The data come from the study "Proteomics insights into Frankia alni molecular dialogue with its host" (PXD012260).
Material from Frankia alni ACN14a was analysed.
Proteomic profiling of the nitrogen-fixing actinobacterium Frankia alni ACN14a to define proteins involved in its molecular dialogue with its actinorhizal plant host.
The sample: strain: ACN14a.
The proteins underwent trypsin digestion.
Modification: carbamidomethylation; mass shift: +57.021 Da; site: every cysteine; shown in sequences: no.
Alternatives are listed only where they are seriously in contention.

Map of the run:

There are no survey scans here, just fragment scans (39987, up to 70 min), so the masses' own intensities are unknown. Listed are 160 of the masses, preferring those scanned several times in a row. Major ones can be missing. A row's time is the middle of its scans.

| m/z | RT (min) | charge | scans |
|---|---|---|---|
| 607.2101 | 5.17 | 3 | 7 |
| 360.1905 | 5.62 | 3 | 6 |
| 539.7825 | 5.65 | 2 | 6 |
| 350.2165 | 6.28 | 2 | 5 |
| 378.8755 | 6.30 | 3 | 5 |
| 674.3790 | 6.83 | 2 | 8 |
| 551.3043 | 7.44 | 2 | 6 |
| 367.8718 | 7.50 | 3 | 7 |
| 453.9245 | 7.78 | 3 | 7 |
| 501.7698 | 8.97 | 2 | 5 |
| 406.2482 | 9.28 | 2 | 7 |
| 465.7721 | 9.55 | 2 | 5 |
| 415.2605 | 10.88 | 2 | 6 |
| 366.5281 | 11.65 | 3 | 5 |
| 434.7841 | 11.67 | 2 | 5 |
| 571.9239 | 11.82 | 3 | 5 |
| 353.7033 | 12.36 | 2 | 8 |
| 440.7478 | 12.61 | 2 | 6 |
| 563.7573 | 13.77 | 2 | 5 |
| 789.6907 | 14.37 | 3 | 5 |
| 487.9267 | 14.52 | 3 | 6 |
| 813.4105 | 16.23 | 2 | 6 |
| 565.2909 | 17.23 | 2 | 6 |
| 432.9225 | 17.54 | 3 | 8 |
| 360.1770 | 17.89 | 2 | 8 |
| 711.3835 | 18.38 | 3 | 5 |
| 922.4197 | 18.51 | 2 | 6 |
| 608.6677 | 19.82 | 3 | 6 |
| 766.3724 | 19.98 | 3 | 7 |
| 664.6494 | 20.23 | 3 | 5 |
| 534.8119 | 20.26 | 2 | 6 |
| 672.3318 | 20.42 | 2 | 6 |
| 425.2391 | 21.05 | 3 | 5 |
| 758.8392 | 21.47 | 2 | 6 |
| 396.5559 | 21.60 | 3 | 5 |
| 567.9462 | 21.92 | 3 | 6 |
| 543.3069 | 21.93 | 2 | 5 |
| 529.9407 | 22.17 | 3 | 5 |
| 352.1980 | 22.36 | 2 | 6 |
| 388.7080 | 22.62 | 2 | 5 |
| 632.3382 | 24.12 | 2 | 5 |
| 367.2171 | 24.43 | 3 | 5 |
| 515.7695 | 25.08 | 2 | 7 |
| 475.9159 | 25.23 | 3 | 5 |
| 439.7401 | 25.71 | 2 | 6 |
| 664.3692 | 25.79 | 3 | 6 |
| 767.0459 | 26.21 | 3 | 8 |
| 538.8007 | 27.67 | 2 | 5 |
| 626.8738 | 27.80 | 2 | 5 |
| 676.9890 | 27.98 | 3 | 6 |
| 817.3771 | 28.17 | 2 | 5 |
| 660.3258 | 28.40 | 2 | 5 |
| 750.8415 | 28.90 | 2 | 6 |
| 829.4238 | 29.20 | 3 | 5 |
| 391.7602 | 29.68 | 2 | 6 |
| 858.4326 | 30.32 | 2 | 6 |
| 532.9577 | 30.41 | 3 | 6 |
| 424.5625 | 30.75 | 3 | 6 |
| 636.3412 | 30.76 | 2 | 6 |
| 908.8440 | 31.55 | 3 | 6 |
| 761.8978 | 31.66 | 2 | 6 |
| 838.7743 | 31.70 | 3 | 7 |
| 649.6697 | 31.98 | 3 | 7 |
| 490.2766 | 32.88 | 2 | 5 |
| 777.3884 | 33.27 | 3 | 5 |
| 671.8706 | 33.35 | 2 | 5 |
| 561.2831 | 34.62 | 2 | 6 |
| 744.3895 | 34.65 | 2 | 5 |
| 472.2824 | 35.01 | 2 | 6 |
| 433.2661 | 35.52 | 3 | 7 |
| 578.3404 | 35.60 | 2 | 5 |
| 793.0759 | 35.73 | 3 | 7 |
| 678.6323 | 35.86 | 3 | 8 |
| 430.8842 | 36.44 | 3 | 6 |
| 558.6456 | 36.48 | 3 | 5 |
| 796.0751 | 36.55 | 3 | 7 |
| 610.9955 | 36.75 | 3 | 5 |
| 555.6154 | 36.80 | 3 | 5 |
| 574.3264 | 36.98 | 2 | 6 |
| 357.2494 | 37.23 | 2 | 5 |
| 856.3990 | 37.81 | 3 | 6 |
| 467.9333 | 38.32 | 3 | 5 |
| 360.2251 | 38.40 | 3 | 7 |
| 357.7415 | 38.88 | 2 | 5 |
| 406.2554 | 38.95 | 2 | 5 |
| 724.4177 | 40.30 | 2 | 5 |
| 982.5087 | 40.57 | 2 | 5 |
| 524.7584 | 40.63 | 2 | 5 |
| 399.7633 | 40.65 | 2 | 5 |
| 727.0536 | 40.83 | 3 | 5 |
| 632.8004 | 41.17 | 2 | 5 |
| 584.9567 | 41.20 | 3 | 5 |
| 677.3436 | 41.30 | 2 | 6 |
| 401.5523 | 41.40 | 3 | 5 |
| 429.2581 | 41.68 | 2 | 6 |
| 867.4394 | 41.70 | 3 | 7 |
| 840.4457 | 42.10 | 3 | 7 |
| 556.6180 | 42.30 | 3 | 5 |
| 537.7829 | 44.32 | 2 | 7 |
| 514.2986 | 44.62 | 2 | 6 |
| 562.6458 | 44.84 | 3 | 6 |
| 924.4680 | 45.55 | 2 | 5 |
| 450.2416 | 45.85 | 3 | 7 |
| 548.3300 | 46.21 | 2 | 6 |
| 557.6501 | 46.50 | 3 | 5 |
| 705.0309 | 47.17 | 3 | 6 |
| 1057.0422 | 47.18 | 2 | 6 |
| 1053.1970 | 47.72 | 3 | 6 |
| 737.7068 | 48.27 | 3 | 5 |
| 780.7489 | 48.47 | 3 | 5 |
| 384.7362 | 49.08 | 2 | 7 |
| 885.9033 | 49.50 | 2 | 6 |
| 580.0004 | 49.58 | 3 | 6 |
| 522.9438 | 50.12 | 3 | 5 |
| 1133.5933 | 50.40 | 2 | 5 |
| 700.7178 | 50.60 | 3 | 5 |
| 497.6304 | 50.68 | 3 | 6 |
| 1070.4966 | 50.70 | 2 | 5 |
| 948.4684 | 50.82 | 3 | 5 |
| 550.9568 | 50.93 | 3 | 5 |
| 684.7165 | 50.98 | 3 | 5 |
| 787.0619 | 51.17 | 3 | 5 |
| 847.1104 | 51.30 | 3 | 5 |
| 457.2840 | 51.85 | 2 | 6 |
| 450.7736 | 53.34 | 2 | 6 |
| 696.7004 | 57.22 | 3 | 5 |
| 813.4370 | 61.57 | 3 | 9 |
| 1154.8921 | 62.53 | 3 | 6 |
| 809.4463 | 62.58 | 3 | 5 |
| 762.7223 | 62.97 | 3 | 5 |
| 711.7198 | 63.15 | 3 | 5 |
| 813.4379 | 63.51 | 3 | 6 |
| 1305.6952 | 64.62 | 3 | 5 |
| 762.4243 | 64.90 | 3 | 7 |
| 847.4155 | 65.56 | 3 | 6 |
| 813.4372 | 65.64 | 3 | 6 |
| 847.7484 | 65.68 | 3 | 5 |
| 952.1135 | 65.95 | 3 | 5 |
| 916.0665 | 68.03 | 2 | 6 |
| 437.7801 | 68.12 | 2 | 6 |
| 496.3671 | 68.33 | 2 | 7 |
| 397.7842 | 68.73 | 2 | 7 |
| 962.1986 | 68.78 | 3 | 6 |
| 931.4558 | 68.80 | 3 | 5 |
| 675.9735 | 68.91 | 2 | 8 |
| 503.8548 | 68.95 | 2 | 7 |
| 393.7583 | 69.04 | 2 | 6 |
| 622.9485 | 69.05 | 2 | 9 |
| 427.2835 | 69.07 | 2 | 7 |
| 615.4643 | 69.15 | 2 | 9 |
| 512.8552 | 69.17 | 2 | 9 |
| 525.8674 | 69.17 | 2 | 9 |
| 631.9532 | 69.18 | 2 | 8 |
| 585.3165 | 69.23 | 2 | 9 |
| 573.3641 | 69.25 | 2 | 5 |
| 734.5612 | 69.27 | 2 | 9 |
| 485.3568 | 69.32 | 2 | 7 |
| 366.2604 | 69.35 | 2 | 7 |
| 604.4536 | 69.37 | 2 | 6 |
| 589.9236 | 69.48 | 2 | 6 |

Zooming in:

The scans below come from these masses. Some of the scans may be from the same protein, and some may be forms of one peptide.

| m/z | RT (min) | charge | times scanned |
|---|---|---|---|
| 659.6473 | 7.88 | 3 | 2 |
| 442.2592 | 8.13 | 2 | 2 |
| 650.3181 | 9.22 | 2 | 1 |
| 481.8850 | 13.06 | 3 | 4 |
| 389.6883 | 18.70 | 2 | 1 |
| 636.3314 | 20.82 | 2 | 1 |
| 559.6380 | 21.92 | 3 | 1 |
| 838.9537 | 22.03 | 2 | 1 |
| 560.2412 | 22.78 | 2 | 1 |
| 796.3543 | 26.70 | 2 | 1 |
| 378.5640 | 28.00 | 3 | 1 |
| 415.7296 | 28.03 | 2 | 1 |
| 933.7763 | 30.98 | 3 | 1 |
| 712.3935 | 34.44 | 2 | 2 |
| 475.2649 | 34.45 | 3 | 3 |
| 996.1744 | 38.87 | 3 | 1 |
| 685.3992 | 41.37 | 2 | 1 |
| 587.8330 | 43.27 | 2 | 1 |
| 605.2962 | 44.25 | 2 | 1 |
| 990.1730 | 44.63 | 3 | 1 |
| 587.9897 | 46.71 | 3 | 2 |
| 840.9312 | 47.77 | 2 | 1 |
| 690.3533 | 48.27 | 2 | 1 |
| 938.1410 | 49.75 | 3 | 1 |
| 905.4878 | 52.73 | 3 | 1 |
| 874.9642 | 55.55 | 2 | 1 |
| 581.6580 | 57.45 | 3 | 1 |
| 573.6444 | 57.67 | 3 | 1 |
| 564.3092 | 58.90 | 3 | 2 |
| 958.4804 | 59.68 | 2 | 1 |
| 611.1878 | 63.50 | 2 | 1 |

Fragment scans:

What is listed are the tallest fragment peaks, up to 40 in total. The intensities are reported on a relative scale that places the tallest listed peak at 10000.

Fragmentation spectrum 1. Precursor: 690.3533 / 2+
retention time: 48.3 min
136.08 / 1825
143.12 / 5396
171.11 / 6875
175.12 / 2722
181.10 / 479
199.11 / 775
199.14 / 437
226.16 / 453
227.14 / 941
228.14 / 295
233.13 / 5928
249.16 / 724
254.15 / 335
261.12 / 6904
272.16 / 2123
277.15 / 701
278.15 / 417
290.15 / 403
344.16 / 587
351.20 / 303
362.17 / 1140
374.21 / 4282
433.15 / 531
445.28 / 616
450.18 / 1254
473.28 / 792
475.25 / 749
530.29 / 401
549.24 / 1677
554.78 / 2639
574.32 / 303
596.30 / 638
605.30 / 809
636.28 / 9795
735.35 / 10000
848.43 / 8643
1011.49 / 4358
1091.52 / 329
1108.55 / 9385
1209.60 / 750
Match: GITPYLVSVCDR, high, 99%
Fragment annotation: 136.08 -> Imm-Y, 143.12 -> a2, 171.11 -> b2, 175.12 -> y1, 181.10 -> int TP-H2O, 199.11 -> int TP, 233.13 -> int PY-CO, 254.15 -> b3-H2O, 261.12 -> int PY, 272.16 -> b3, 290.15 -> y2, 344.16 -> int TPY-H2O, 351.20 -> b4-H2O, 362.17 -> int TPY, 374.21 -> int PYL, 433.15 -> y3-NH3, 450.18 -> y3, 473.28 -> int PYLV, 475.25 -> int ITPY, 549.24 -> y4, 554.78 -> y9^2+, 596.30 -> y10-H2O^2+, 605.30 -> y10^2+, 636.28 -> y5, 735.35 -> y6, 848.43 -> y7, 1011.49 -> y8, 1091.52 -> y9-NH3, 1108.55 -> y9, 1209.60 -> y10

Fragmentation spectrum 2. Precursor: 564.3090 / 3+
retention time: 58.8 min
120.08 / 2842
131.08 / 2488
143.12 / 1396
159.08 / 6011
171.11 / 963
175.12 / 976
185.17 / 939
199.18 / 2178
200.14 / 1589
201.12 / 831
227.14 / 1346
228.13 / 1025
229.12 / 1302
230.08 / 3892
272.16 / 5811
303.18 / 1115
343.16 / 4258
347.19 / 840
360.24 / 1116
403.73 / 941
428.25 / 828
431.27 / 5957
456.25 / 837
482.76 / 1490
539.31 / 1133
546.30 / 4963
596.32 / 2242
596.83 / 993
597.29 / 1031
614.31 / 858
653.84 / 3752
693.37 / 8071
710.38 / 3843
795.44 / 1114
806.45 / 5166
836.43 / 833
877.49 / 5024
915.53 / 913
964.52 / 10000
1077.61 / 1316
Match: TGLLDNLSALFDAGRK, high, 99%
Fragment annotation: 120.08 -> Imm-F, 131.08 -> a2, 143.12 -> int GL-CO, 159.08 -> b2, 171.11 -> int GL, 200.14 -> int NL-CO, 201.12 -> int LS, 228.13 -> int NL, 229.12 -> int LD, 230.08 -> int DN, 272.16 -> b3, 343.16 -> int LDN, 347.19 -> y6^2+, 360.24 -> y3, 403.73 -> y7^2+, 431.27 -> y4, 482.76 -> y9^2+, 539.31 -> y10^2+, 546.30 -> y5, 597.29 -> b6-NH3, 614.31 -> b6, 653.84 -> y12^2+, 693.37 -> y6, 710.38 -> y13^2+, 795.44 -> y15^2+, 806.45 -> y7, 877.49 -> y8, 964.52 -> y9, 1077.61 -> y10

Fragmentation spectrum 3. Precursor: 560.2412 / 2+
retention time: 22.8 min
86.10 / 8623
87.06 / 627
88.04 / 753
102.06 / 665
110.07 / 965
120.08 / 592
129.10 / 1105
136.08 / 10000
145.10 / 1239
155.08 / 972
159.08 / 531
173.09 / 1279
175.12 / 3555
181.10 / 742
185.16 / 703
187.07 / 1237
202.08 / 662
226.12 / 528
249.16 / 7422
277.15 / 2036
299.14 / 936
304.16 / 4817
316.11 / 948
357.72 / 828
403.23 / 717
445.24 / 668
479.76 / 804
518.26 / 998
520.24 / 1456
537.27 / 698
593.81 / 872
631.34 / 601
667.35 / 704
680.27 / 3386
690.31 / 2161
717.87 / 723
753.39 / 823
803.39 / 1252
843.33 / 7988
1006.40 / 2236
Match: IYYCTDER, high, 99%
Fragment annotation: 86.10 -> Imm-L/I, 88.04 -> Imm-D, 102.06 -> Imm-E, 136.08 -> Imm-Y, 175.12 -> y1, 249.16 -> a2, 277.15 -> b2, 304.16 -> y2, 520.24 -> y4, 680.27 -> y5, 843.33 -> y6, 1006.40 -> y7

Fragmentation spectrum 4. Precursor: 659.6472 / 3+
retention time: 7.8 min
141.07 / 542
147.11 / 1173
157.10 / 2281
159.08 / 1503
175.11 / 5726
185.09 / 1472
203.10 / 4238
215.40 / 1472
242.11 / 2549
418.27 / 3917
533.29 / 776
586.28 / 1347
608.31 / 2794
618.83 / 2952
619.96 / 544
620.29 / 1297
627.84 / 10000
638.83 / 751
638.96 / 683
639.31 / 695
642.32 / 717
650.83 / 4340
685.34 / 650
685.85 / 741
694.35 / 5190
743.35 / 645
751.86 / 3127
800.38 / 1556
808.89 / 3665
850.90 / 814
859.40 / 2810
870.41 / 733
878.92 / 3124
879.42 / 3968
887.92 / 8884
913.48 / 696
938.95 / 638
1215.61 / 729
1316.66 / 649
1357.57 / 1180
Match: TTGTNDATSSQSHRN[+0.9840]GTLK, fairly high, 95%
Fragment annotation: 141.07 -> int TG-H2O, 147.11 -> y1, 159.08 -> int TG, 175.11 -> a2, 185.09 -> b2-H2O, 203.10 -> b2, 242.11 -> b3-H2O, 418.27 -> y4, 533.29 -> y5, 608.31 -> y11^2+, 685.34 -> y13-H2O^2+, 694.35 -> y13^2+, 743.35 -> y14-NH3^2+, 751.86 -> y14^2+, 800.38 -> y15-NH3^2+, 808.89 -> y15^2+, 850.90 -> y16-NH3^2+, 859.40 -> y16^2+, 878.92 -> y17-H2O^2+, 879.42 -> y17-NH3^2+, 887.92 -> y17^2+, 913.48 -> y8, 1215.61 -> y11, 1316.66 -> y12

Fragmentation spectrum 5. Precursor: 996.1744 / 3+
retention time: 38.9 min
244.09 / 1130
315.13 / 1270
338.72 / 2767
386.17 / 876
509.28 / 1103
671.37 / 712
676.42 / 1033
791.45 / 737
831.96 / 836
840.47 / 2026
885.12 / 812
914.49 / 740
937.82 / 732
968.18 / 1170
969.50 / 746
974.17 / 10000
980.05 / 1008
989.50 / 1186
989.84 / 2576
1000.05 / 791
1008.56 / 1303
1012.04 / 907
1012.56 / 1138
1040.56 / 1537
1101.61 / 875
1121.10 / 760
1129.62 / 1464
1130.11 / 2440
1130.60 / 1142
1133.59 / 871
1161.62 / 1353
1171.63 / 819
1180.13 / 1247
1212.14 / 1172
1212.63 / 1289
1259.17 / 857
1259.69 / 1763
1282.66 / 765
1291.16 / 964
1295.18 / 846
Match: SSSAAGTTGGQGPVM[+15.9949]PQIAPRPEDVVFRR selected as M+2, fairly high, 90%
Fragment annotation: 244.09 -> b3-H2O, 315.13 -> b4-H2O, 338.72 -> y5^2+, 386.17 -> b5-H2O, 509.28 -> y8^2+, 671.37 -> y11^2+, 676.42 -> y5, 791.45 -> y6, 831.96 -> y14-NH3^2+, 840.47 -> y14^2+, 974.17 -> precursor-CH4SO^3+, 980.05 -> y17-CH4SO^2+, 989.50 -> precursor-H2O^3+, 989.84 -> precursor-NH3^3+, 1008.56 -> y18-CH4SO^2+, 1012.04 -> y17^2+, 1040.56 -> y18^2+, 1161.62 -> y21^2+, 1180.13 -> y22-CH4SO^2+, 1212.14 -> y22^2+, 1259.17 -> y24-CH4SO^2+, 1282.66 -> y24-NH3^2+, 1291.16 -> y24^2+

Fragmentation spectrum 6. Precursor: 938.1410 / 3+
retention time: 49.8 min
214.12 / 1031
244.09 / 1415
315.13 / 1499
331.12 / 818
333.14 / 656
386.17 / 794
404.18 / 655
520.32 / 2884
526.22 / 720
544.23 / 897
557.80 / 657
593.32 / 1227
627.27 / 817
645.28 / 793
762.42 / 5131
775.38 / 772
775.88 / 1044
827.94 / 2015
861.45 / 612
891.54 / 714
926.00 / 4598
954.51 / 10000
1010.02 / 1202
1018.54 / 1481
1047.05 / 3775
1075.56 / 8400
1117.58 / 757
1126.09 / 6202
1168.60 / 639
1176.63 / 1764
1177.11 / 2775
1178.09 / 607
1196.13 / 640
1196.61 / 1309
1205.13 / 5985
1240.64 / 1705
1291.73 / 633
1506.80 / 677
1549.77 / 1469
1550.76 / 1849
Match: SSSAAGTTGGQGPVMPQIAPRPEDVVFR, high, 99%
Fragment annotation: 244.09 -> b3-H2O, 315.13 -> b4-H2O, 333.14 -> b4, 386.17 -> b5-H2O, 404.18 -> b5, 520.32 -> y4, 544.23 -> b7-H2O, 557.80 -> y9^2+, 593.32 -> y10^2+, 645.28 -> b8-H2O, 762.42 -> y13^2+, 827.94 -> y14^2+, 861.45 -> y7, 926.00 -> y16^2+, 954.51 -> y17^2+, 1010.02 -> y18-NH3^2+, 1018.54 -> y18^2+, 1047.05 -> y19^2+, 1075.56 -> y20^2+, 1117.58 -> y21-NH3^2+, 1126.09 -> y21^2+, 1168.60 -> y10-NH3, 1196.13 -> y23-H2O^2+, 1196.61 -> y23-NH3^2+, 1205.13 -> y23^2+, 1240.64 -> y24^2+, 1506.80 -> y13-NH3

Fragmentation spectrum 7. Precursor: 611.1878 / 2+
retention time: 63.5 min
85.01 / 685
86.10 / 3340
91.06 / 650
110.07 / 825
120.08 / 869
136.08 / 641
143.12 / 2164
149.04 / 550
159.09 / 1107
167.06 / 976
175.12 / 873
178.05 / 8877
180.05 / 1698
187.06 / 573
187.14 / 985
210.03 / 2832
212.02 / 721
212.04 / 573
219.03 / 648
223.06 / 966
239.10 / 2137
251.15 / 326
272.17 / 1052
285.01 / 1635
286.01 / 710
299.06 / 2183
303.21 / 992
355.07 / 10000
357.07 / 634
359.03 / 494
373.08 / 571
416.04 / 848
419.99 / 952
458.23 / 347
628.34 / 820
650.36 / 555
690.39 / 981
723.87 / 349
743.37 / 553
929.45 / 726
Match: none found

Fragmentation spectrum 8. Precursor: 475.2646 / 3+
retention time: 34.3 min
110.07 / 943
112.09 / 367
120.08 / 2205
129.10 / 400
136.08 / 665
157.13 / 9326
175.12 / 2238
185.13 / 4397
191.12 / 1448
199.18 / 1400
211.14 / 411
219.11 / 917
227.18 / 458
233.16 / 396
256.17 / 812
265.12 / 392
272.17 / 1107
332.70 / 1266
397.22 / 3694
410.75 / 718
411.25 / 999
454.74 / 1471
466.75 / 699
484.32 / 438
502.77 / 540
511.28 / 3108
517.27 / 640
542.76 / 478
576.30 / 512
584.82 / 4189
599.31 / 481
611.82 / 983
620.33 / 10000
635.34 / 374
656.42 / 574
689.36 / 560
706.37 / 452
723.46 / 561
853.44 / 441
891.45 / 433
Match: ALAFLDEHVRPR, high, 99%
Fragment annotation: 110.07 -> Imm-H, 112.09 -> Imm-R-NH3, 120.08 -> Imm-F, 157.13 -> a2, 175.12 -> y1, 185.13 -> b2, 191.12 -> int AF-CO, 219.11 -> int AF, 256.17 -> b3, 272.17 -> y2, 332.70 -> y5^2+, 397.22 -> y6^2+, 454.74 -> y7^2+, 502.77 -> y8-NH3^2+, 511.28 -> y8^2+, 576.30 -> y9-NH3^2+, 584.82 -> y9^2+, 611.82 -> y10-NH3^2+, 620.33 -> y10^2+, 891.45 -> y7-NH3

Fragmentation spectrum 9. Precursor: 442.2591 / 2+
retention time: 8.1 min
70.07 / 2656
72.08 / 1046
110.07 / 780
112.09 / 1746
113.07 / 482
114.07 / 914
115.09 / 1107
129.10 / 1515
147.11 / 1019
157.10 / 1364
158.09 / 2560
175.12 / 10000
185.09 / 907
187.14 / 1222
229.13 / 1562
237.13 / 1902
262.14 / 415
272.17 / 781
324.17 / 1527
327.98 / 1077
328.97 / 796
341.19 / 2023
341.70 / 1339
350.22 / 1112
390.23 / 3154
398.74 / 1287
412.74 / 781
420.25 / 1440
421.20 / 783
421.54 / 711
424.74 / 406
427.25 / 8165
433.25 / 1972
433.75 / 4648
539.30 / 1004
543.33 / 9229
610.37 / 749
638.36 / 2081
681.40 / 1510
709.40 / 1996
Match: SPRPTVAR, high, 99%
Fragment annotation: 70.07 -> Imm-P, 72.08 -> Imm-V, 112.09 -> Imm-R-NH3, 157.10 -> a2, 158.09 -> y1-NH3, 175.12 -> y1, 185.09 -> b2, 229.13 -> y2-NH3, 272.17 -> y5^2+, 324.17 -> b3-NH3, 341.19 -> b3, 341.70 -> y6-NH3^2+, 350.22 -> y6^2+, 390.23 -> y7-NH3^2+, 398.74 -> y7^2+, 433.25 -> precursor-H2O^2+, 433.75 -> precursor-NH3^2+, 539.30 -> b5, 543.33 -> y5, 610.37 -> a6, 638.36 -> b6, 709.40 -> b7

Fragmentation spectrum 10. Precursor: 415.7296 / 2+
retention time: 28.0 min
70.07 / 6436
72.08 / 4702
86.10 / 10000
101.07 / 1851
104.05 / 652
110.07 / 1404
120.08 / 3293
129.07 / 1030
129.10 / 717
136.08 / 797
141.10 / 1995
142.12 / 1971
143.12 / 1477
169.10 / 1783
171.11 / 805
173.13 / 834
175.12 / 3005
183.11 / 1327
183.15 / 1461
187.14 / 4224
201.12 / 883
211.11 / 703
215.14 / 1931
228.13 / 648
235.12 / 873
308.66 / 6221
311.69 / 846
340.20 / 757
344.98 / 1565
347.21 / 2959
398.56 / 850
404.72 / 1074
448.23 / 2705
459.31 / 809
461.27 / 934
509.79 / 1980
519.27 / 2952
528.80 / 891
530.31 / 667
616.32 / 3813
Match: ITPAWSR, high, 98%
Fragment annotation: 70.07 -> Imm-P, 86.10 -> Imm-L/I, 141.10 -> int PA-CO, 169.10 -> int PA, 175.12 -> y1, 187.14 -> a2, 215.14 -> b2, 308.66 -> y5^2+, 448.23 -> y3, 519.27 -> y4, 616.32 -> y5

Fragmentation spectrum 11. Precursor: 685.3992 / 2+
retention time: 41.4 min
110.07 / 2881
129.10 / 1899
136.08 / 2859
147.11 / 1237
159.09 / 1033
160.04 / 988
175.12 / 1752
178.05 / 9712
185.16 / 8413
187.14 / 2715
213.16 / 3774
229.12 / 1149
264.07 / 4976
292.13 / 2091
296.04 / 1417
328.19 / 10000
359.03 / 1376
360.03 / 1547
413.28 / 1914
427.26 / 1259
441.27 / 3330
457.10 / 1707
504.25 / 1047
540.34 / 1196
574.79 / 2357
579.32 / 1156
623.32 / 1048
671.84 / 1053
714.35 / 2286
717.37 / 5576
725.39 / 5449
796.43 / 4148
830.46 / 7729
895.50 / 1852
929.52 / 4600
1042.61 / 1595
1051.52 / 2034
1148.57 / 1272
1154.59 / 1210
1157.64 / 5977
Match: IVDLVLGRPMEK, high, 99%
Fragment annotation: 129.10 -> y1-H2O, 147.11 -> y1, 185.16 -> a2, 213.16 -> b2, 229.12 -> int DL, 328.19 -> b3, 413.28 -> a4, 427.26 -> int VDLV, 441.27 -> b4, 504.25 -> y4, 540.34 -> b5, 579.32 -> y10^2+, 717.37 -> y6, 830.46 -> y7, 929.52 -> y8, 1042.61 -> y9, 1157.64 -> y10

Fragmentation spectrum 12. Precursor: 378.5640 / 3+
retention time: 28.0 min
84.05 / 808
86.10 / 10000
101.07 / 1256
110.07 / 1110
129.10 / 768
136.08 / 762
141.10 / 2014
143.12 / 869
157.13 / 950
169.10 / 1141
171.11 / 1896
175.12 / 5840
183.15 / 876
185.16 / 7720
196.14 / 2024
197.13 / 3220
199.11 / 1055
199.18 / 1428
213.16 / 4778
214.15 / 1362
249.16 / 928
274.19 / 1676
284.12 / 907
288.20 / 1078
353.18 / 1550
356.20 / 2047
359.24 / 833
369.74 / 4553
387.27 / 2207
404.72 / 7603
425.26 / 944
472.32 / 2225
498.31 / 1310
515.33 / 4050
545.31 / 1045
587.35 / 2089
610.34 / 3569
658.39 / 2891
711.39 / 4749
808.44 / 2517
Match: VLIPTGQHIR, high, 99%
Fragment annotation: 84.05 -> Imm-Q-NH3, 86.10 -> Imm-L/I, 101.07 -> Imm-Q, 110.07 -> Imm-H, 171.11 -> int PT-CO, 175.12 -> y1, 185.16 -> a2, 199.11 -> int PT, 213.16 -> b2, 288.20 -> y2, 356.20 -> y6^2+, 404.72 -> y7^2+, 425.26 -> y3, 610.34 -> y5, 711.39 -> y6, 808.44 -> y7

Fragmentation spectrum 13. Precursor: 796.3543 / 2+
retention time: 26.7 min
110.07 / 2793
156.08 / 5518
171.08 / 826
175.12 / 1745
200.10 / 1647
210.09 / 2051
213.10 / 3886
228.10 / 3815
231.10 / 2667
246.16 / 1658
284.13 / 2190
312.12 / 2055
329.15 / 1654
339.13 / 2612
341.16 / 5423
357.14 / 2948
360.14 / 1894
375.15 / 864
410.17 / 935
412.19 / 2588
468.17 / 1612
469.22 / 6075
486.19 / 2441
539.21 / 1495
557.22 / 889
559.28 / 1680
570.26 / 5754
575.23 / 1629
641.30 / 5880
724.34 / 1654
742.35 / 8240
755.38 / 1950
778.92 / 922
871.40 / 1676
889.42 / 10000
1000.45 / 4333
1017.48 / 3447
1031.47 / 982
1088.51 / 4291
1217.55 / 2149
Match: GSTEEAQFTATGAGAGH, high, 99%
Fragment annotation: 110.07 -> Imm-H, 156.08 -> y1, 200.10 -> int AQ, 213.10 -> y2, 228.10 -> b3-H2O, 231.10 -> int TE, 284.13 -> y3, 329.15 -> int EAQ, 341.16 -> y4, 357.14 -> b4-H2O, 360.14 -> int TEE, 375.15 -> b4, 412.19 -> y5, 469.22 -> y6, 486.19 -> b5-H2O, 557.22 -> b6-H2O, 570.26 -> y7, 575.23 -> b6, 641.30 -> y8, 742.35 -> y9, 871.40 -> y10-H2O, 889.42 -> y10, 1000.45 -> y11-NH3, 1017.48 -> y11, 1088.51 -> y12, 1217.55 -> y13

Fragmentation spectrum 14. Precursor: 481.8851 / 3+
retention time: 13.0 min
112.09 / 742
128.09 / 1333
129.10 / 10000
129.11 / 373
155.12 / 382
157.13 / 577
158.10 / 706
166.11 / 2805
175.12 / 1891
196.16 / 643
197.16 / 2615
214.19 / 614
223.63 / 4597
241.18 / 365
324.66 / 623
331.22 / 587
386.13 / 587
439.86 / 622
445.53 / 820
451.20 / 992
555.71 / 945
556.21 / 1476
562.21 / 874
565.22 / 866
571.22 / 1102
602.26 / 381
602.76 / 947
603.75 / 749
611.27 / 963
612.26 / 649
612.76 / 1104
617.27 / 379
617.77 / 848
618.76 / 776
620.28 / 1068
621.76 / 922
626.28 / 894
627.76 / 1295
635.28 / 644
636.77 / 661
Match: no confident match

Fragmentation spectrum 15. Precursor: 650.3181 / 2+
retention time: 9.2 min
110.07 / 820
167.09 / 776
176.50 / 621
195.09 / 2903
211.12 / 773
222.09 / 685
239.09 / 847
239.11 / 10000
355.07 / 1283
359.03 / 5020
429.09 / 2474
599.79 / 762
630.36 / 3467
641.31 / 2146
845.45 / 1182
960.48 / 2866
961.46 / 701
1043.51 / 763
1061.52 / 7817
Match: THTDSQPSVATR, fairly high, 90%
Fragment annotation: 110.07 -> Imm-H, 211.12 -> a2, 239.11 -> b2, 599.79 -> y11^2+, 630.36 -> y6, 641.31 -> precursor-H2O^2+, 845.45 -> y8, 960.48 -> y9, 1043.51 -> y10-H2O, 1061.52 -> y10

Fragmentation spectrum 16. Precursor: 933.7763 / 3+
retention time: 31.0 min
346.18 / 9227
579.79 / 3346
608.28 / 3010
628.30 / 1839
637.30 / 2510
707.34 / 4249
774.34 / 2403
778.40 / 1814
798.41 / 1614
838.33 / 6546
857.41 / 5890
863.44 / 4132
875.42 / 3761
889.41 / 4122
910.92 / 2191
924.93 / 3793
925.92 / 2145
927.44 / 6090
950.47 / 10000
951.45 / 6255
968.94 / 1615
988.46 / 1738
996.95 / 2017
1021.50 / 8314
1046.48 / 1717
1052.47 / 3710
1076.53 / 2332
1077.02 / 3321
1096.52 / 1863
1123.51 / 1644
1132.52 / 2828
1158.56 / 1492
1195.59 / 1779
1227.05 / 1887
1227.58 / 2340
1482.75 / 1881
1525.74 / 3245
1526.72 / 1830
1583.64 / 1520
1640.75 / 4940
Match: no confident match

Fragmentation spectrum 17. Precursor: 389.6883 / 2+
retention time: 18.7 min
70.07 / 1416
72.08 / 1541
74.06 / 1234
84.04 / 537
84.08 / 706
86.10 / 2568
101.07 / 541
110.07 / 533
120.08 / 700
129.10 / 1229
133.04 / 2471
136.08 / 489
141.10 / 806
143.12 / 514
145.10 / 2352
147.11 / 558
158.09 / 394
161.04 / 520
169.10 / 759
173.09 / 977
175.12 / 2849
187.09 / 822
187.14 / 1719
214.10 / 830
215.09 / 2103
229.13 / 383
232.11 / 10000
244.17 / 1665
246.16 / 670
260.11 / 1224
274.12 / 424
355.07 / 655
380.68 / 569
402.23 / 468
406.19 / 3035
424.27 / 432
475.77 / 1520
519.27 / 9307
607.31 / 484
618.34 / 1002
Match: no confident match

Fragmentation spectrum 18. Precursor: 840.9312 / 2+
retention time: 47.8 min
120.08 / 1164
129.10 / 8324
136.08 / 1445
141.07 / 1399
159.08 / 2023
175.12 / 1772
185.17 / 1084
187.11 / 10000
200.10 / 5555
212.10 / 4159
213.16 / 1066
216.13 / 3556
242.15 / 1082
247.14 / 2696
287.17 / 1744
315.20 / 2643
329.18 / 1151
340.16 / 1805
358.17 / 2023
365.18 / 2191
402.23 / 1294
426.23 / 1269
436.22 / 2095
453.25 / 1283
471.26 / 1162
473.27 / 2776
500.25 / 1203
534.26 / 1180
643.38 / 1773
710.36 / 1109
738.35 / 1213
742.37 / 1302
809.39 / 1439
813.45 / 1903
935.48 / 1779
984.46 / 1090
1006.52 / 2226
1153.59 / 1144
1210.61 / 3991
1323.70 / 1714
Match: GTAQLGFAYEGIASKPA, high, 99%
Fragment annotation: 120.08 -> Imm-F, 136.08 -> Imm-Y, 141.07 -> b2-H2O, 159.08 -> b2, 187.11 -> y2, 200.10 -> int AQ, 212.10 -> b3-H2O, 216.13 -> int SK, 242.15 -> int QL, 287.17 -> int ASK, 315.20 -> y3, 329.18 -> int GIAS, 340.16 -> b4-H2O, 358.17 -> b4, 402.23 -> y4, 453.25 -> b5-H2O, 471.26 -> b5, 473.27 -> y5, 643.38 -> y7, 935.48 -> y9, 1006.52 -> y10, 1153.59 -> y11, 1210.61 -> y12, 1323.70 -> y13

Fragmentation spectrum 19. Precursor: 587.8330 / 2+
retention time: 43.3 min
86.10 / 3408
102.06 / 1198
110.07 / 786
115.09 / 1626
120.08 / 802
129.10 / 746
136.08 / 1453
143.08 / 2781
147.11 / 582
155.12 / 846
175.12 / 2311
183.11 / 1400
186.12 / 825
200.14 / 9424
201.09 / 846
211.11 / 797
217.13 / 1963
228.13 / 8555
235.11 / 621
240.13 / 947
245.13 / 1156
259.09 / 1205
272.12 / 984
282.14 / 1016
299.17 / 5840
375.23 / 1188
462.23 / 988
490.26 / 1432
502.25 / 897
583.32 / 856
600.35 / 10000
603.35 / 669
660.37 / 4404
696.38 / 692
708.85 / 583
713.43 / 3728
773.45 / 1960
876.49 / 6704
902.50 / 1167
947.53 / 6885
Match: NLAYLPAGVTR, high, 99%
Fragment annotation: 86.10 -> Imm-L/I, 136.08 -> Imm-Y, 175.12 -> y1, 200.14 -> a2, 211.11 -> b2-NH3, 228.13 -> b2, 235.11 -> int AY, 282.14 -> b3-NH3, 299.17 -> b3, 375.23 -> y3, 462.23 -> b4, 583.32 -> y6-NH3, 600.35 -> y6, 713.43 -> y7, 876.49 -> y8, 947.53 -> y9
Looks chimeric with: AAEELGIDLSR [z=2] - 143.08 -> b2, 272.12 -> b3, 490.26 -> y4, 603.35 -> y5, 660.37 -> y6, 773.45 -> y7, 902.50 -> y8

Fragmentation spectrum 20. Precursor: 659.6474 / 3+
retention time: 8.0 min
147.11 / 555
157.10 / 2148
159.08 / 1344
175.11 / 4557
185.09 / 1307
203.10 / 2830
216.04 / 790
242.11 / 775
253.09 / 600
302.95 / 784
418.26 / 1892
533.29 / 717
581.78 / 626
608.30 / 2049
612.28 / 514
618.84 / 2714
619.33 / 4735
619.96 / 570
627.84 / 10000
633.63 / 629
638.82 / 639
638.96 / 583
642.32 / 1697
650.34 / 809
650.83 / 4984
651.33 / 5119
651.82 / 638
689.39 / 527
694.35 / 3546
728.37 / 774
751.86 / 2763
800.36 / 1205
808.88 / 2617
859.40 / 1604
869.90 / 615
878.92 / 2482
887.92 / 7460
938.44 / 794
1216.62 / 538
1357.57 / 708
The same precursor as scan 4 and at about the same time. The peaks in common include scan 4's y4, y5, y11^2+, y13^2+, y14^2+, y15^2+, y16^2+ and y17^2+.
Match: TTGTNDATSSQSHRN[+0.9840]GTLK, high, 98%
Fragment annotation: 147.11 -> y1, 159.08 -> int TG, 175.11 -> a2, 185.09 -> b2-H2O, 203.10 -> b2, 242.11 -> b3-H2O, 418.26 -> y4, 533.29 -> y5, 608.30 -> y11^2+, 689.39 -> y6, 694.35 -> y13^2+, 751.86 -> y14^2+, 800.36 -> y15-NH3^2+, 808.88 -> y15^2+, 859.40 -> y16^2+, 878.92 -> y17-H2O^2+, 887.92 -> y17^2+, 938.44 -> y18^2+

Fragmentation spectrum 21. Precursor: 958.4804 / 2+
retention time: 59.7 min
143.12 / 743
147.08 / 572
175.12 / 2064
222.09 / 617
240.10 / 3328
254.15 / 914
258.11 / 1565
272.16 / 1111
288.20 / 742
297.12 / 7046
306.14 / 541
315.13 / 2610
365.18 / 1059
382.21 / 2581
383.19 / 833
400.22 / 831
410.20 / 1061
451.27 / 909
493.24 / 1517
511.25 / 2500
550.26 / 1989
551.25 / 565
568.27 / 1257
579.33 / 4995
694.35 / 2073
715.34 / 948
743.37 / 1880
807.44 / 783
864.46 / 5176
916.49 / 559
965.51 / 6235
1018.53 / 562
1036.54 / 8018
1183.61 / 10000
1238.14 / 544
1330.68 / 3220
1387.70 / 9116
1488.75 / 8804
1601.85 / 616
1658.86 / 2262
Match: EQGLTGFFATGLDQYLR, high, 99%
Fragment annotation: 175.12 -> y1, 240.10 -> b2-H2O, 254.15 -> int GLT-H2O, 258.11 -> b2, 272.16 -> int GLT, 288.20 -> y2, 297.12 -> b3-H2O, 306.14 -> int TGF, 315.13 -> b3, 400.22 -> int QGLT, 410.20 -> b4-H2O, 451.27 -> y3, 511.25 -> b5-H2O, 568.27 -> b6-H2O, 579.33 -> y4, 694.35 -> y5, 715.34 -> b7-H2O, 807.44 -> y6, 864.46 -> y7, 965.51 -> y8, 1018.53 -> y9-H2O, 1036.54 -> y9, 1183.61 -> y10, 1330.68 -> y11, 1387.70 -> y12, 1488.75 -> y13, 1601.85 -> y14, 1658.86 -> y15

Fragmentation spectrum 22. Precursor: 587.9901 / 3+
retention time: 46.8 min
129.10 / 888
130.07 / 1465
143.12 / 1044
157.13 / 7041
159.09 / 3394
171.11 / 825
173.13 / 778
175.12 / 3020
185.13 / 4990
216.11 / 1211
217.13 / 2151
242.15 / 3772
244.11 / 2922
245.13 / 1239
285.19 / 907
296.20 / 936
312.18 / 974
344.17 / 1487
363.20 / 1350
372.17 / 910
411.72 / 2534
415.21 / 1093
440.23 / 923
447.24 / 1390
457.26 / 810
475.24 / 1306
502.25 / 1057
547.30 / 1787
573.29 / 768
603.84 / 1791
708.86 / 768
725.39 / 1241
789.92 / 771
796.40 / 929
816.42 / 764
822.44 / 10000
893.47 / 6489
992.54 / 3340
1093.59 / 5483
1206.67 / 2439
Match: LAGAGWLTVAPHLYHR, high, 99%
Fragment annotation: 143.12 -> int VA-CO, 157.13 -> a2, 159.09 -> Imm-W, 171.11 -> int VA, 175.12 -> y1, 185.13 -> b2, 216.11 -> int GW-CO, 242.15 -> b3, 244.11 -> int GW, 312.18 -> y2, 363.20 -> y5^2+, 372.17 -> int GAGW, 411.72 -> y6^2+, 447.24 -> y7^2+, 475.24 -> y3, 547.30 -> y9^2+, 603.84 -> y10^2+, 725.39 -> y5, 822.44 -> y6, 893.47 -> y7, 992.54 -> y8, 1093.59 -> y9, 1206.67 -> y10

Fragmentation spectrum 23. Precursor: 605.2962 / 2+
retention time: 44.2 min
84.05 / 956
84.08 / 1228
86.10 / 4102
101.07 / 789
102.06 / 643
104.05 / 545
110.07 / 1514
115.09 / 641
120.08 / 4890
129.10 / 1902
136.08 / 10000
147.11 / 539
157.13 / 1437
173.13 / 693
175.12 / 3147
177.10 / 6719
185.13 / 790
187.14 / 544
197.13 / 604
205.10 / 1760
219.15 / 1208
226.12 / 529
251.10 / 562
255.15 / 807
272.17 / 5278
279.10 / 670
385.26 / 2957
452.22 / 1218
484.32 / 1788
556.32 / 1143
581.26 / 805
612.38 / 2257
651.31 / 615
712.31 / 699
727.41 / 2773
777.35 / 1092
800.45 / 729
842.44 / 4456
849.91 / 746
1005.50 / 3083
Match: GFYDDQVLPR, high, 99%
Fragment annotation: 84.05 -> Imm-Q-NH3, 86.10 -> Imm-L/I, 101.07 -> Imm-Q, 120.08 -> Imm-F, 136.08 -> Imm-Y, 175.12 -> y1, 177.10 -> a2, 205.10 -> b2, 251.10 -> int YD-CO, 255.15 -> y2-NH3, 272.17 -> y2, 279.10 -> int YD, 385.26 -> y3, 484.32 -> y4, 612.38 -> y5, 727.41 -> y6, 842.44 -> y7, 1005.50 -> y8

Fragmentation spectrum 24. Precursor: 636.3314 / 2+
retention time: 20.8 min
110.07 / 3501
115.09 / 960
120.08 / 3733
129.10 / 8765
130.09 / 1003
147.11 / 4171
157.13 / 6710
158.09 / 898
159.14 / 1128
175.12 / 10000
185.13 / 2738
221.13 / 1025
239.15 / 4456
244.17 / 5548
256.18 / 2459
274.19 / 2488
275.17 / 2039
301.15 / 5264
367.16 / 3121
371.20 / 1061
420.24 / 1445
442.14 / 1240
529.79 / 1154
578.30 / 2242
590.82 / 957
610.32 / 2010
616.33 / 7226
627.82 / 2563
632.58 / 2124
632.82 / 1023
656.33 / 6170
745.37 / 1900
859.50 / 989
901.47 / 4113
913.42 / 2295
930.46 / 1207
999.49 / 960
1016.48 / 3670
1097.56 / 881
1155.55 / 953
Match: VRDGVEPCIAR, high, 99%
Fragment annotation: 157.13 -> int IA-CO, 158.09 -> y1-NH3, 175.12 -> y1, 185.13 -> int IA, 239.15 -> b2-NH3, 256.18 -> b2, 371.20 -> b3, 616.33 -> y5, 627.82 -> precursor-NH3^2+, 656.33 -> b6, 745.37 -> y6, 913.42 -> b8, 1016.48 -> y9, 1155.55 -> y10-NH3

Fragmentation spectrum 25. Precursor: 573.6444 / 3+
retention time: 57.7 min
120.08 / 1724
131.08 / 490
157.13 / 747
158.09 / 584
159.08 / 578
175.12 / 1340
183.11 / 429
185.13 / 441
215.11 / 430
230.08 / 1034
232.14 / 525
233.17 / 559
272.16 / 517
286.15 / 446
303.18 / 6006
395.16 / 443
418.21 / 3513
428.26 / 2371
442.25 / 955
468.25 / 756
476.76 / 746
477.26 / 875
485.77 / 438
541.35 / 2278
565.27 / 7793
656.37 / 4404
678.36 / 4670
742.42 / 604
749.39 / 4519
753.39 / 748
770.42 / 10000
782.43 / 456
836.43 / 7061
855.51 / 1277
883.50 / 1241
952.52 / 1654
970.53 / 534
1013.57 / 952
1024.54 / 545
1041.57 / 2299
Match: RTGLLDNLSALFDAGR, high, 99%
Fragment annotation: 120.08 -> Imm-F, 131.08 -> int TG-CO, 157.13 -> int AL-CO, 158.09 -> b3^2+, 159.08 -> int TG, 175.12 -> y1, 185.13 -> int AL, 215.11 -> y2-NH3, 230.08 -> int DN, 232.14 -> y2, 272.16 -> int TGL, 286.15 -> y3-NH3, 303.18 -> y3, 418.21 -> y4, 428.26 -> b4, 442.25 -> b8^2+, 476.76 -> b9-H2O^2+, 477.26 -> b9-NH3^2+, 485.77 -> b9^2+, 541.35 -> b5, 565.27 -> y5, 656.37 -> b6, 678.36 -> y6, 742.42 -> a7, 749.39 -> y7, 753.39 -> b7-NH3, 770.42 -> b7, 836.43 -> y8, 855.51 -> a8, 883.50 -> b8, 952.52 -> b9-H2O, 970.53 -> b9, 1013.57 -> a10, 1024.54 -> b10-NH3, 1041.57 -> b10

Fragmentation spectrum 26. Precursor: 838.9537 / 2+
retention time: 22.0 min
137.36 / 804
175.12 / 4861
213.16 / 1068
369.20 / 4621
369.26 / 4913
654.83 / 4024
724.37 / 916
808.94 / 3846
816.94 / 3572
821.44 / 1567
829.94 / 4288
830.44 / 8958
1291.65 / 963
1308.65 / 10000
Match: VLRPGGTLHFTEHGR, fairly high, 90%
Fragment annotation: 175.12 -> y1, 213.16 -> b2, 369.20 -> y3, 654.83 -> y12^2+, 724.37 -> y13-NH3^2+, 829.94 -> precursor-H2O^2+, 830.44 -> precursor-NH3^2+, 1308.65 -> y12

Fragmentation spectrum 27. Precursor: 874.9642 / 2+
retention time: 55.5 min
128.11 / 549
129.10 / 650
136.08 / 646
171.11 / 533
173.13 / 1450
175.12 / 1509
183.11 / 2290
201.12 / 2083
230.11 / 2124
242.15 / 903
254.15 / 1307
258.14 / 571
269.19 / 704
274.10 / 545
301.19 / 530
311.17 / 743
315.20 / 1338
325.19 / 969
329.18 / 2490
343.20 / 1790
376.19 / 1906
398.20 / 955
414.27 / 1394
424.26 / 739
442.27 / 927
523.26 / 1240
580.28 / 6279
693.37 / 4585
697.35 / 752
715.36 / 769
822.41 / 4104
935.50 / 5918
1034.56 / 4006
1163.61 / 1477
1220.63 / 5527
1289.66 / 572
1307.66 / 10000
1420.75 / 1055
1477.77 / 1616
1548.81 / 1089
Match: VTAGLSGEVLEIGFGSGR, high, 99%
Fragment annotation: 171.11 -> int GL, 173.13 -> a2, 175.12 -> y1, 183.11 -> b2-H2O, 201.12 -> b2, 230.11 -> int TAG, 242.15 -> int AGL, 254.15 -> b3-H2O, 258.14 -> int GLS, 274.10 -> int SGE, 301.19 -> a4, 311.17 -> b4-H2O, 329.18 -> b4, 343.20 -> int TAGL, 376.19 -> y4, 414.27 -> a5, 424.26 -> b5-H2O, 442.27 -> b5, 523.26 -> y5, 580.28 -> y6, 693.37 -> y7, 697.35 -> b8-H2O, 715.36 -> b8, 822.41 -> y8, 935.50 -> y9, 1034.56 -> y10, 1163.61 -> y11, 1220.63 -> y12, 1289.66 -> y13-H2O, 1307.66 -> y13, 1420.75 -> y14, 1477.77 -> y15, 1548.81 -> y16

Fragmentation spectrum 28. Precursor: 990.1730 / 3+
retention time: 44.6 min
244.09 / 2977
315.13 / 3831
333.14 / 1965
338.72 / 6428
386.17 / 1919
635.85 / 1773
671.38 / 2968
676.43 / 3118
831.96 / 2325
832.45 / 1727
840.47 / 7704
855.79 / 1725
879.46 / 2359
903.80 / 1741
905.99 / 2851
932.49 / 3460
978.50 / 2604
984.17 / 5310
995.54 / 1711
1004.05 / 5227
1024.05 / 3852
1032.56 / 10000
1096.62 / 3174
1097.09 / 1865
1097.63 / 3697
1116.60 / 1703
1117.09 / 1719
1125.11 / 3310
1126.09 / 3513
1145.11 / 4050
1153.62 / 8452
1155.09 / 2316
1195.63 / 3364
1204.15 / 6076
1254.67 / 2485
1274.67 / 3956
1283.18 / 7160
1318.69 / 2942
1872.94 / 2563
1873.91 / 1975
Compared with scan 6, the neutral mass is about 156.10 Da heavier. The peaks in common include scan 6's b4. Moved by the same mass, divided by the ion's charge: scan 6's y4 to 676.43 (y5 here), y9^2+ to 635.85 (y10^2+ here), y10^2+ to 671.38 (y11^2+ here), y13^2+ to 840.47 (y14^2+ here), y14^2+ to 905.99 (y15^2+ here).
Match: SSSAAGTTGGQGPVMPQIAPRPEDVVFRR, fairly high, 90%
Fragment annotation: 244.09 -> b3-H2O, 315.13 -> b4-H2O, 333.14 -> b4, 338.72 -> y5^2+, 386.17 -> b5-H2O, 635.85 -> y10^2+, 671.38 -> y11^2+, 676.43 -> y5, 831.96 -> y14-NH3^2+, 840.47 -> y14^2+, 905.99 -> y15^2+, 984.17 -> precursor-H2O^3+, 995.54 -> y17-NH3^2+, 1004.05 -> y17^2+, 1024.05 -> y18-NH3^2+, 1032.56 -> y18^2+, 1116.60 -> y20-NH3^2+, 1125.11 -> y20^2+, 1145.11 -> y21-NH3^2+, 1153.62 -> y21^2+, 1195.63 -> y22-NH3^2+, 1204.15 -> y22^2+, 1254.67 -> y23^2+, 1274.67 -> y24-NH3^2+, 1283.18 -> y24^2+, 1318.69 -> y25^2+

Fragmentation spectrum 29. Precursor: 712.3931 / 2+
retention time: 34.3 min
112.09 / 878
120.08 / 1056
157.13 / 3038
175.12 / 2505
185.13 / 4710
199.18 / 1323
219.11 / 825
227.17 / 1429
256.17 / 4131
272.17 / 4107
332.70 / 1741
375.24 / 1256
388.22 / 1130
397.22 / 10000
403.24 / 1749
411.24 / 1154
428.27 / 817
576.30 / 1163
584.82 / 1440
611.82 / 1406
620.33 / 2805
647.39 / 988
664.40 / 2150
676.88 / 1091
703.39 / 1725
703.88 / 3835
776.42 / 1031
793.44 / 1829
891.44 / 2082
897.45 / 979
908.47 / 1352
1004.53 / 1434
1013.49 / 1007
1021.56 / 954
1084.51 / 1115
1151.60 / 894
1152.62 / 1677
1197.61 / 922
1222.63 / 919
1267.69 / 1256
The same neutral mass as scan 8, in a different charge state and at about the same time. The peaks in common include that scan's b2, b3, y1, y2, y6^2+, y9^2+ and y10^2+.
Match: ALAFLDEHVRPR, high, 99%
Fragment annotation: 112.09 -> Imm-R-NH3, 120.08 -> Imm-F, 157.13 -> a2, 175.12 -> y1, 185.13 -> b2, 219.11 -> int AF, 256.17 -> b3, 272.17 -> y2, 375.24 -> a4, 388.22 -> y6-H2O^2+, 397.22 -> y6^2+, 403.24 -> b4, 411.24 -> y3-NH3, 428.27 -> y3, 576.30 -> y9-NH3^2+, 584.82 -> y9^2+, 611.82 -> y10-NH3^2+, 620.33 -> y10^2+, 664.40 -> y5, 676.88 -> y11^2+, 703.39 -> precursor-H2O^2+, 703.88 -> precursor-NH3^2+, 776.42 -> y6-NH3, 793.44 -> y6, 891.44 -> y7-NH3, 897.45 -> b8, 908.47 -> y7, 1004.53 -> y8-NH3, 1021.56 -> y8, 1151.60 -> y9-NH3, 1152.62 -> b10, 1222.63 -> y10-NH3

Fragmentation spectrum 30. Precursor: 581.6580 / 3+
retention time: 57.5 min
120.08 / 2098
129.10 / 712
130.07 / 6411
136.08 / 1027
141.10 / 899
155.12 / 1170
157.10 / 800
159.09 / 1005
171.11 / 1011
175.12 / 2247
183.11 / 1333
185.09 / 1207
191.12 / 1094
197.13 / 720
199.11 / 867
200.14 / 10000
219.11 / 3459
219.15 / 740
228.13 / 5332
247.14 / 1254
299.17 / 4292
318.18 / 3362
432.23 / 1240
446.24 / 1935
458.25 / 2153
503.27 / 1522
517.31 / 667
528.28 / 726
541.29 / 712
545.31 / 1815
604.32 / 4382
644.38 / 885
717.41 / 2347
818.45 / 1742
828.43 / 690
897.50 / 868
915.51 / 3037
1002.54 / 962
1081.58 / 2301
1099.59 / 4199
Match: NIAFVVPSPTITAAWR, high, 99%
Fragment annotation: 120.08 -> Imm-F, 157.10 -> int PS-CO, 159.09 -> Imm-W, 171.11 -> int PT-CO, 175.12 -> y1, 185.09 -> int PS, 191.12 -> int AF-CO, 197.13 -> int VP, 199.11 -> int PT, 200.14 -> a2, 219.11 -> int AF, 219.15 -> int FV-CO, 228.13 -> b2, 247.14 -> int FV, 299.17 -> b3, 318.18 -> int AFV, 432.23 -> y3, 446.24 -> b4, 458.25 -> y8^2+, 503.27 -> y4, 517.31 -> a5, 528.28 -> b5-NH3, 541.29 -> y10-H2O^2+, 545.31 -> b5, 604.32 -> y5, 644.38 -> b6, 717.41 -> y6, 818.45 -> y7, 897.50 -> y8-H2O, 915.51 -> y8, 1002.54 -> y9, 1081.58 -> y10-H2O, 1099.59 -> y10

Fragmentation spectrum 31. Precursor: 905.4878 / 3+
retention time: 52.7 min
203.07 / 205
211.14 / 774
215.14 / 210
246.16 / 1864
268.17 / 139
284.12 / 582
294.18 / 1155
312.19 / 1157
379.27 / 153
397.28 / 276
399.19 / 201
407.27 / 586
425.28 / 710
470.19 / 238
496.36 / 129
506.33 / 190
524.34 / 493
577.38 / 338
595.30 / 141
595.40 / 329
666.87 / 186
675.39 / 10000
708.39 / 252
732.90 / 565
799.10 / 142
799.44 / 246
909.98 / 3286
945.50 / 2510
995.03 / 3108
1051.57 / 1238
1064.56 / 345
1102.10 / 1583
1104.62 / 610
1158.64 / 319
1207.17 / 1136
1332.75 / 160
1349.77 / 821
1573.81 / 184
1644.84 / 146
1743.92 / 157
Match: DSVPLTIVAPAADDPPRGGVVVVQDAR, fairly high, 90%
Fragment annotation: 203.07 -> b2, 211.14 -> int PL, 215.14 -> int LT, 246.16 -> y2, 268.17 -> int VAP, 284.12 -> b3-H2O, 294.18 -> int PLT-H2O, 312.19 -> int PLT, 397.28 -> int VVVV, 399.19 -> b4, 425.28 -> int PLTI, 470.19 -> int PAADD, 524.34 -> int PLTIV, 595.30 -> b6-H2O, 666.87 -> y13-NH3^2+, 675.39 -> y13^2+, 708.39 -> b7-H2O, 732.90 -> y14^2+, 909.98 -> y18^2+, 945.50 -> y19^2+, 995.03 -> y20^2+, 1051.57 -> y21^2+, 1102.10 -> y22^2+, 1158.64 -> y23^2+, 1207.17 -> y24^2+, 1332.75 -> y13-NH3, 1349.77 -> y13

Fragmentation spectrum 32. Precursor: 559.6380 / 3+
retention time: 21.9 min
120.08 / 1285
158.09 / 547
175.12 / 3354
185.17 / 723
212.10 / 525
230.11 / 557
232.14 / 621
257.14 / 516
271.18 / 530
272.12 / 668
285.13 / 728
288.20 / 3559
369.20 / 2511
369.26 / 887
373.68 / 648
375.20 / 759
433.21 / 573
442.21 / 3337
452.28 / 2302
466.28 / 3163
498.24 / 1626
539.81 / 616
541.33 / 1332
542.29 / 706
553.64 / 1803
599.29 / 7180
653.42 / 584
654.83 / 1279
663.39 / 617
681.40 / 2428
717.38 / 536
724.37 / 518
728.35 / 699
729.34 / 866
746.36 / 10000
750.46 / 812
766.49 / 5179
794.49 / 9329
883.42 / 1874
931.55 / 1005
Same neutral mass as scan 26, at another charge and at about the same time. Recurring here: scan 26's y1, y3 and y12^2+.
Match: VLRPGGTLHFTEHGR, high, 99%
Fragment annotation: 120.08 -> Imm-F, 158.09 -> y1-NH3, 175.12 -> y1, 185.17 -> a2, 212.10 -> int PGG, 232.14 -> y2, 257.14 -> int HF-CO, 285.13 -> int HF, 369.20 -> y3, 369.26 -> b3, 373.68 -> y6^2+, 433.21 -> y7-H2O^2+, 442.21 -> y7^2+, 466.28 -> b9^2+, 498.24 -> y4, 539.81 -> b10^2+, 553.64 -> precursor-H2O^3+, 599.29 -> y5, 654.83 -> y12^2+, 663.39 -> b7-H2O, 681.40 -> b7, 724.37 -> y13-NH3^2+, 728.35 -> y6-H2O, 746.36 -> y6, 766.49 -> a8, 794.49 -> b8, 883.42 -> y7, 931.55 -> b9

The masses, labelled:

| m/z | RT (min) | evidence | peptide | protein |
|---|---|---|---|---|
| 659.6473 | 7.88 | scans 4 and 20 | TTGTNDATSSQSHRN[+0.9840]GTLK | Dienelactone hydrolase domain-containing protein (Q0RLT5) |
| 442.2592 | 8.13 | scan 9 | SPRPTVAR | Methyltransferase type 11 domain-containing protein (Q0RSD1) |
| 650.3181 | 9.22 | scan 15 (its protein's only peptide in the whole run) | THTDSQPSVATR | Oxidoreductase Bacterial luciferase family protein (Q0RK06) (rests on one peptide) |
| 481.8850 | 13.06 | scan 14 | no label | - |
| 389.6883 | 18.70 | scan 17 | no label | - |
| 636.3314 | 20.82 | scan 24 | VRDGVEPCIAR | aceA |
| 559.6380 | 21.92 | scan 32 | VLRPGGTLHFTEHGR | Methyltransferase type 11 domain-containing protein (Q0RSD1) |
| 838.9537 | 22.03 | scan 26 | VLRPGGTLHFTEHGR | Methyltransferase type 11 domain-containing protein (Q0RSD1) |
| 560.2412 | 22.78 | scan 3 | IYYCTDER | Isochorismatase-like domain-containing protein (Q0RKZ5) |
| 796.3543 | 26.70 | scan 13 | GSTEEAQFTATGAGAGH | aceA |
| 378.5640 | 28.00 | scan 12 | VLIPTGQHIR | aceA |
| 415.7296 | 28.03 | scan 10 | ITPAWSR | Methyltransferase type 11 domain-containing protein (Q0RSD1) |
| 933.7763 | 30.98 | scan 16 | no label | - |
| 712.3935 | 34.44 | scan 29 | ALAFLDEHVRPR | Dienelactone hydrolase domain-containing protein (Q0RLT5) |
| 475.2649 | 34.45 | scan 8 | ALAFLDEHVRPR | Dienelactone hydrolase domain-containing protein (Q0RLT5) |
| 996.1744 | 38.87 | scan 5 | SSSAAGTTGGQGPVM[+15.9949]PQIAPRPEDVVFRR selected as M+2 | Isochorismatase-like domain-containing protein (Q0RKZ5) |
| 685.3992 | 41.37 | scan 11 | IVDLVLGRPMEK | Methyltransferase type 11 domain-containing protein (Q0RSD1) |
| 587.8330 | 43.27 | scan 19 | NLAYLPAGVTR | Methyltransferase type 11 domain-containing protein (Q0RSD1) |
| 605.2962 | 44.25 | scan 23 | GFYDDQVLPR | Methyltransferase type 11 domain-containing protein (Q0RSD1) |
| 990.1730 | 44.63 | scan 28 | SSSAAGTTGGQGPVMPQIAPRPEDVVFRR | Isochorismatase-like domain-containing protein (Q0RKZ5) |
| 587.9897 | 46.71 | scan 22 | LAGAGWLTVAPHLYHR | Dienelactone hydrolase domain-containing protein (Q0RLT5) |
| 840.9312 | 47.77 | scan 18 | GTAQLGFAYEGIASKPA | Methyltransferase type 11 domain-containing protein (Q0RSD1) |
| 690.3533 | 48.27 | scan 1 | GITPYLVSVCDR | Dienelactone hydrolase domain-containing protein (Q0RLT5) |
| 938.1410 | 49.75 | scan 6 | SSSAAGTTGGQGPVMPQIAPRPEDVVFR | Isochorismatase-like domain-containing protein (Q0RKZ5) |
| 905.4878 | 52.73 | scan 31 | DSVPLTIVAPAADDPPRGGVVVVQDAR | Dienelactone hydrolase domain-containing protein (Q0RLT5) |
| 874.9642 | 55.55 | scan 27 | VTAGLSGEVLEIGFGSGR | Methyltransferase type 11 domain-containing protein (Q0RSD1) |
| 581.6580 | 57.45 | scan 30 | NIAFVVPSPTITAAWR | Isochorismatase-like domain-containing protein (Q0RKZ5) |
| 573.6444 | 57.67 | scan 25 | RTGLLDNLSALFDAGR | Isochorismatase-like domain-containing protein (Q0RKZ5) |
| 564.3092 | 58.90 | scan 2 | TGLLDNLSALFDAGRK | Isochorismatase-like domain-containing protein (Q0RKZ5) |
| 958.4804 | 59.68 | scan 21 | EQGLTGFFATGLDQYLR | Isochorismatase-like domain-containing protein (Q0RKZ5) |
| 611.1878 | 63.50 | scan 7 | no label | - |

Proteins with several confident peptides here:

- Scans 1, 4, 8, 20, 22, 29 and 31: 5 peptides of Dienelactone hydrolase domain-containing protein (FRAAL2875, Q0RLT5). These scans cover residues 2-20, 31-85 and 250-261 of its 261 residues.
- Scans 2, 3, 5, 6, 21, 25, 28 and 30: 7 peptides of Isochorismatase-like domain-containing protein (FRAAL3166, Q0RKZ5). These scans cover residues 48-64, 69-76, 93-138 and 195-210 of its 210 residues.
- Scans 9, 10, 11, 18, 19, 23, 26, 27 and 32: 8 peptides of Methyltransferase type 11 domain-containing protein (FRAAL0865, Q0RSD1). These scans cover residues 3-24, 29-57, 124-146, 151-157 and 189-205 of its 205 residues.
- Scans 12, 13 and 24: 3 peptides of Isocitrate lyase (aceA, Q0RN85). These scans cover residues 236-245, 299-309 and 458-474 of its 474 residues.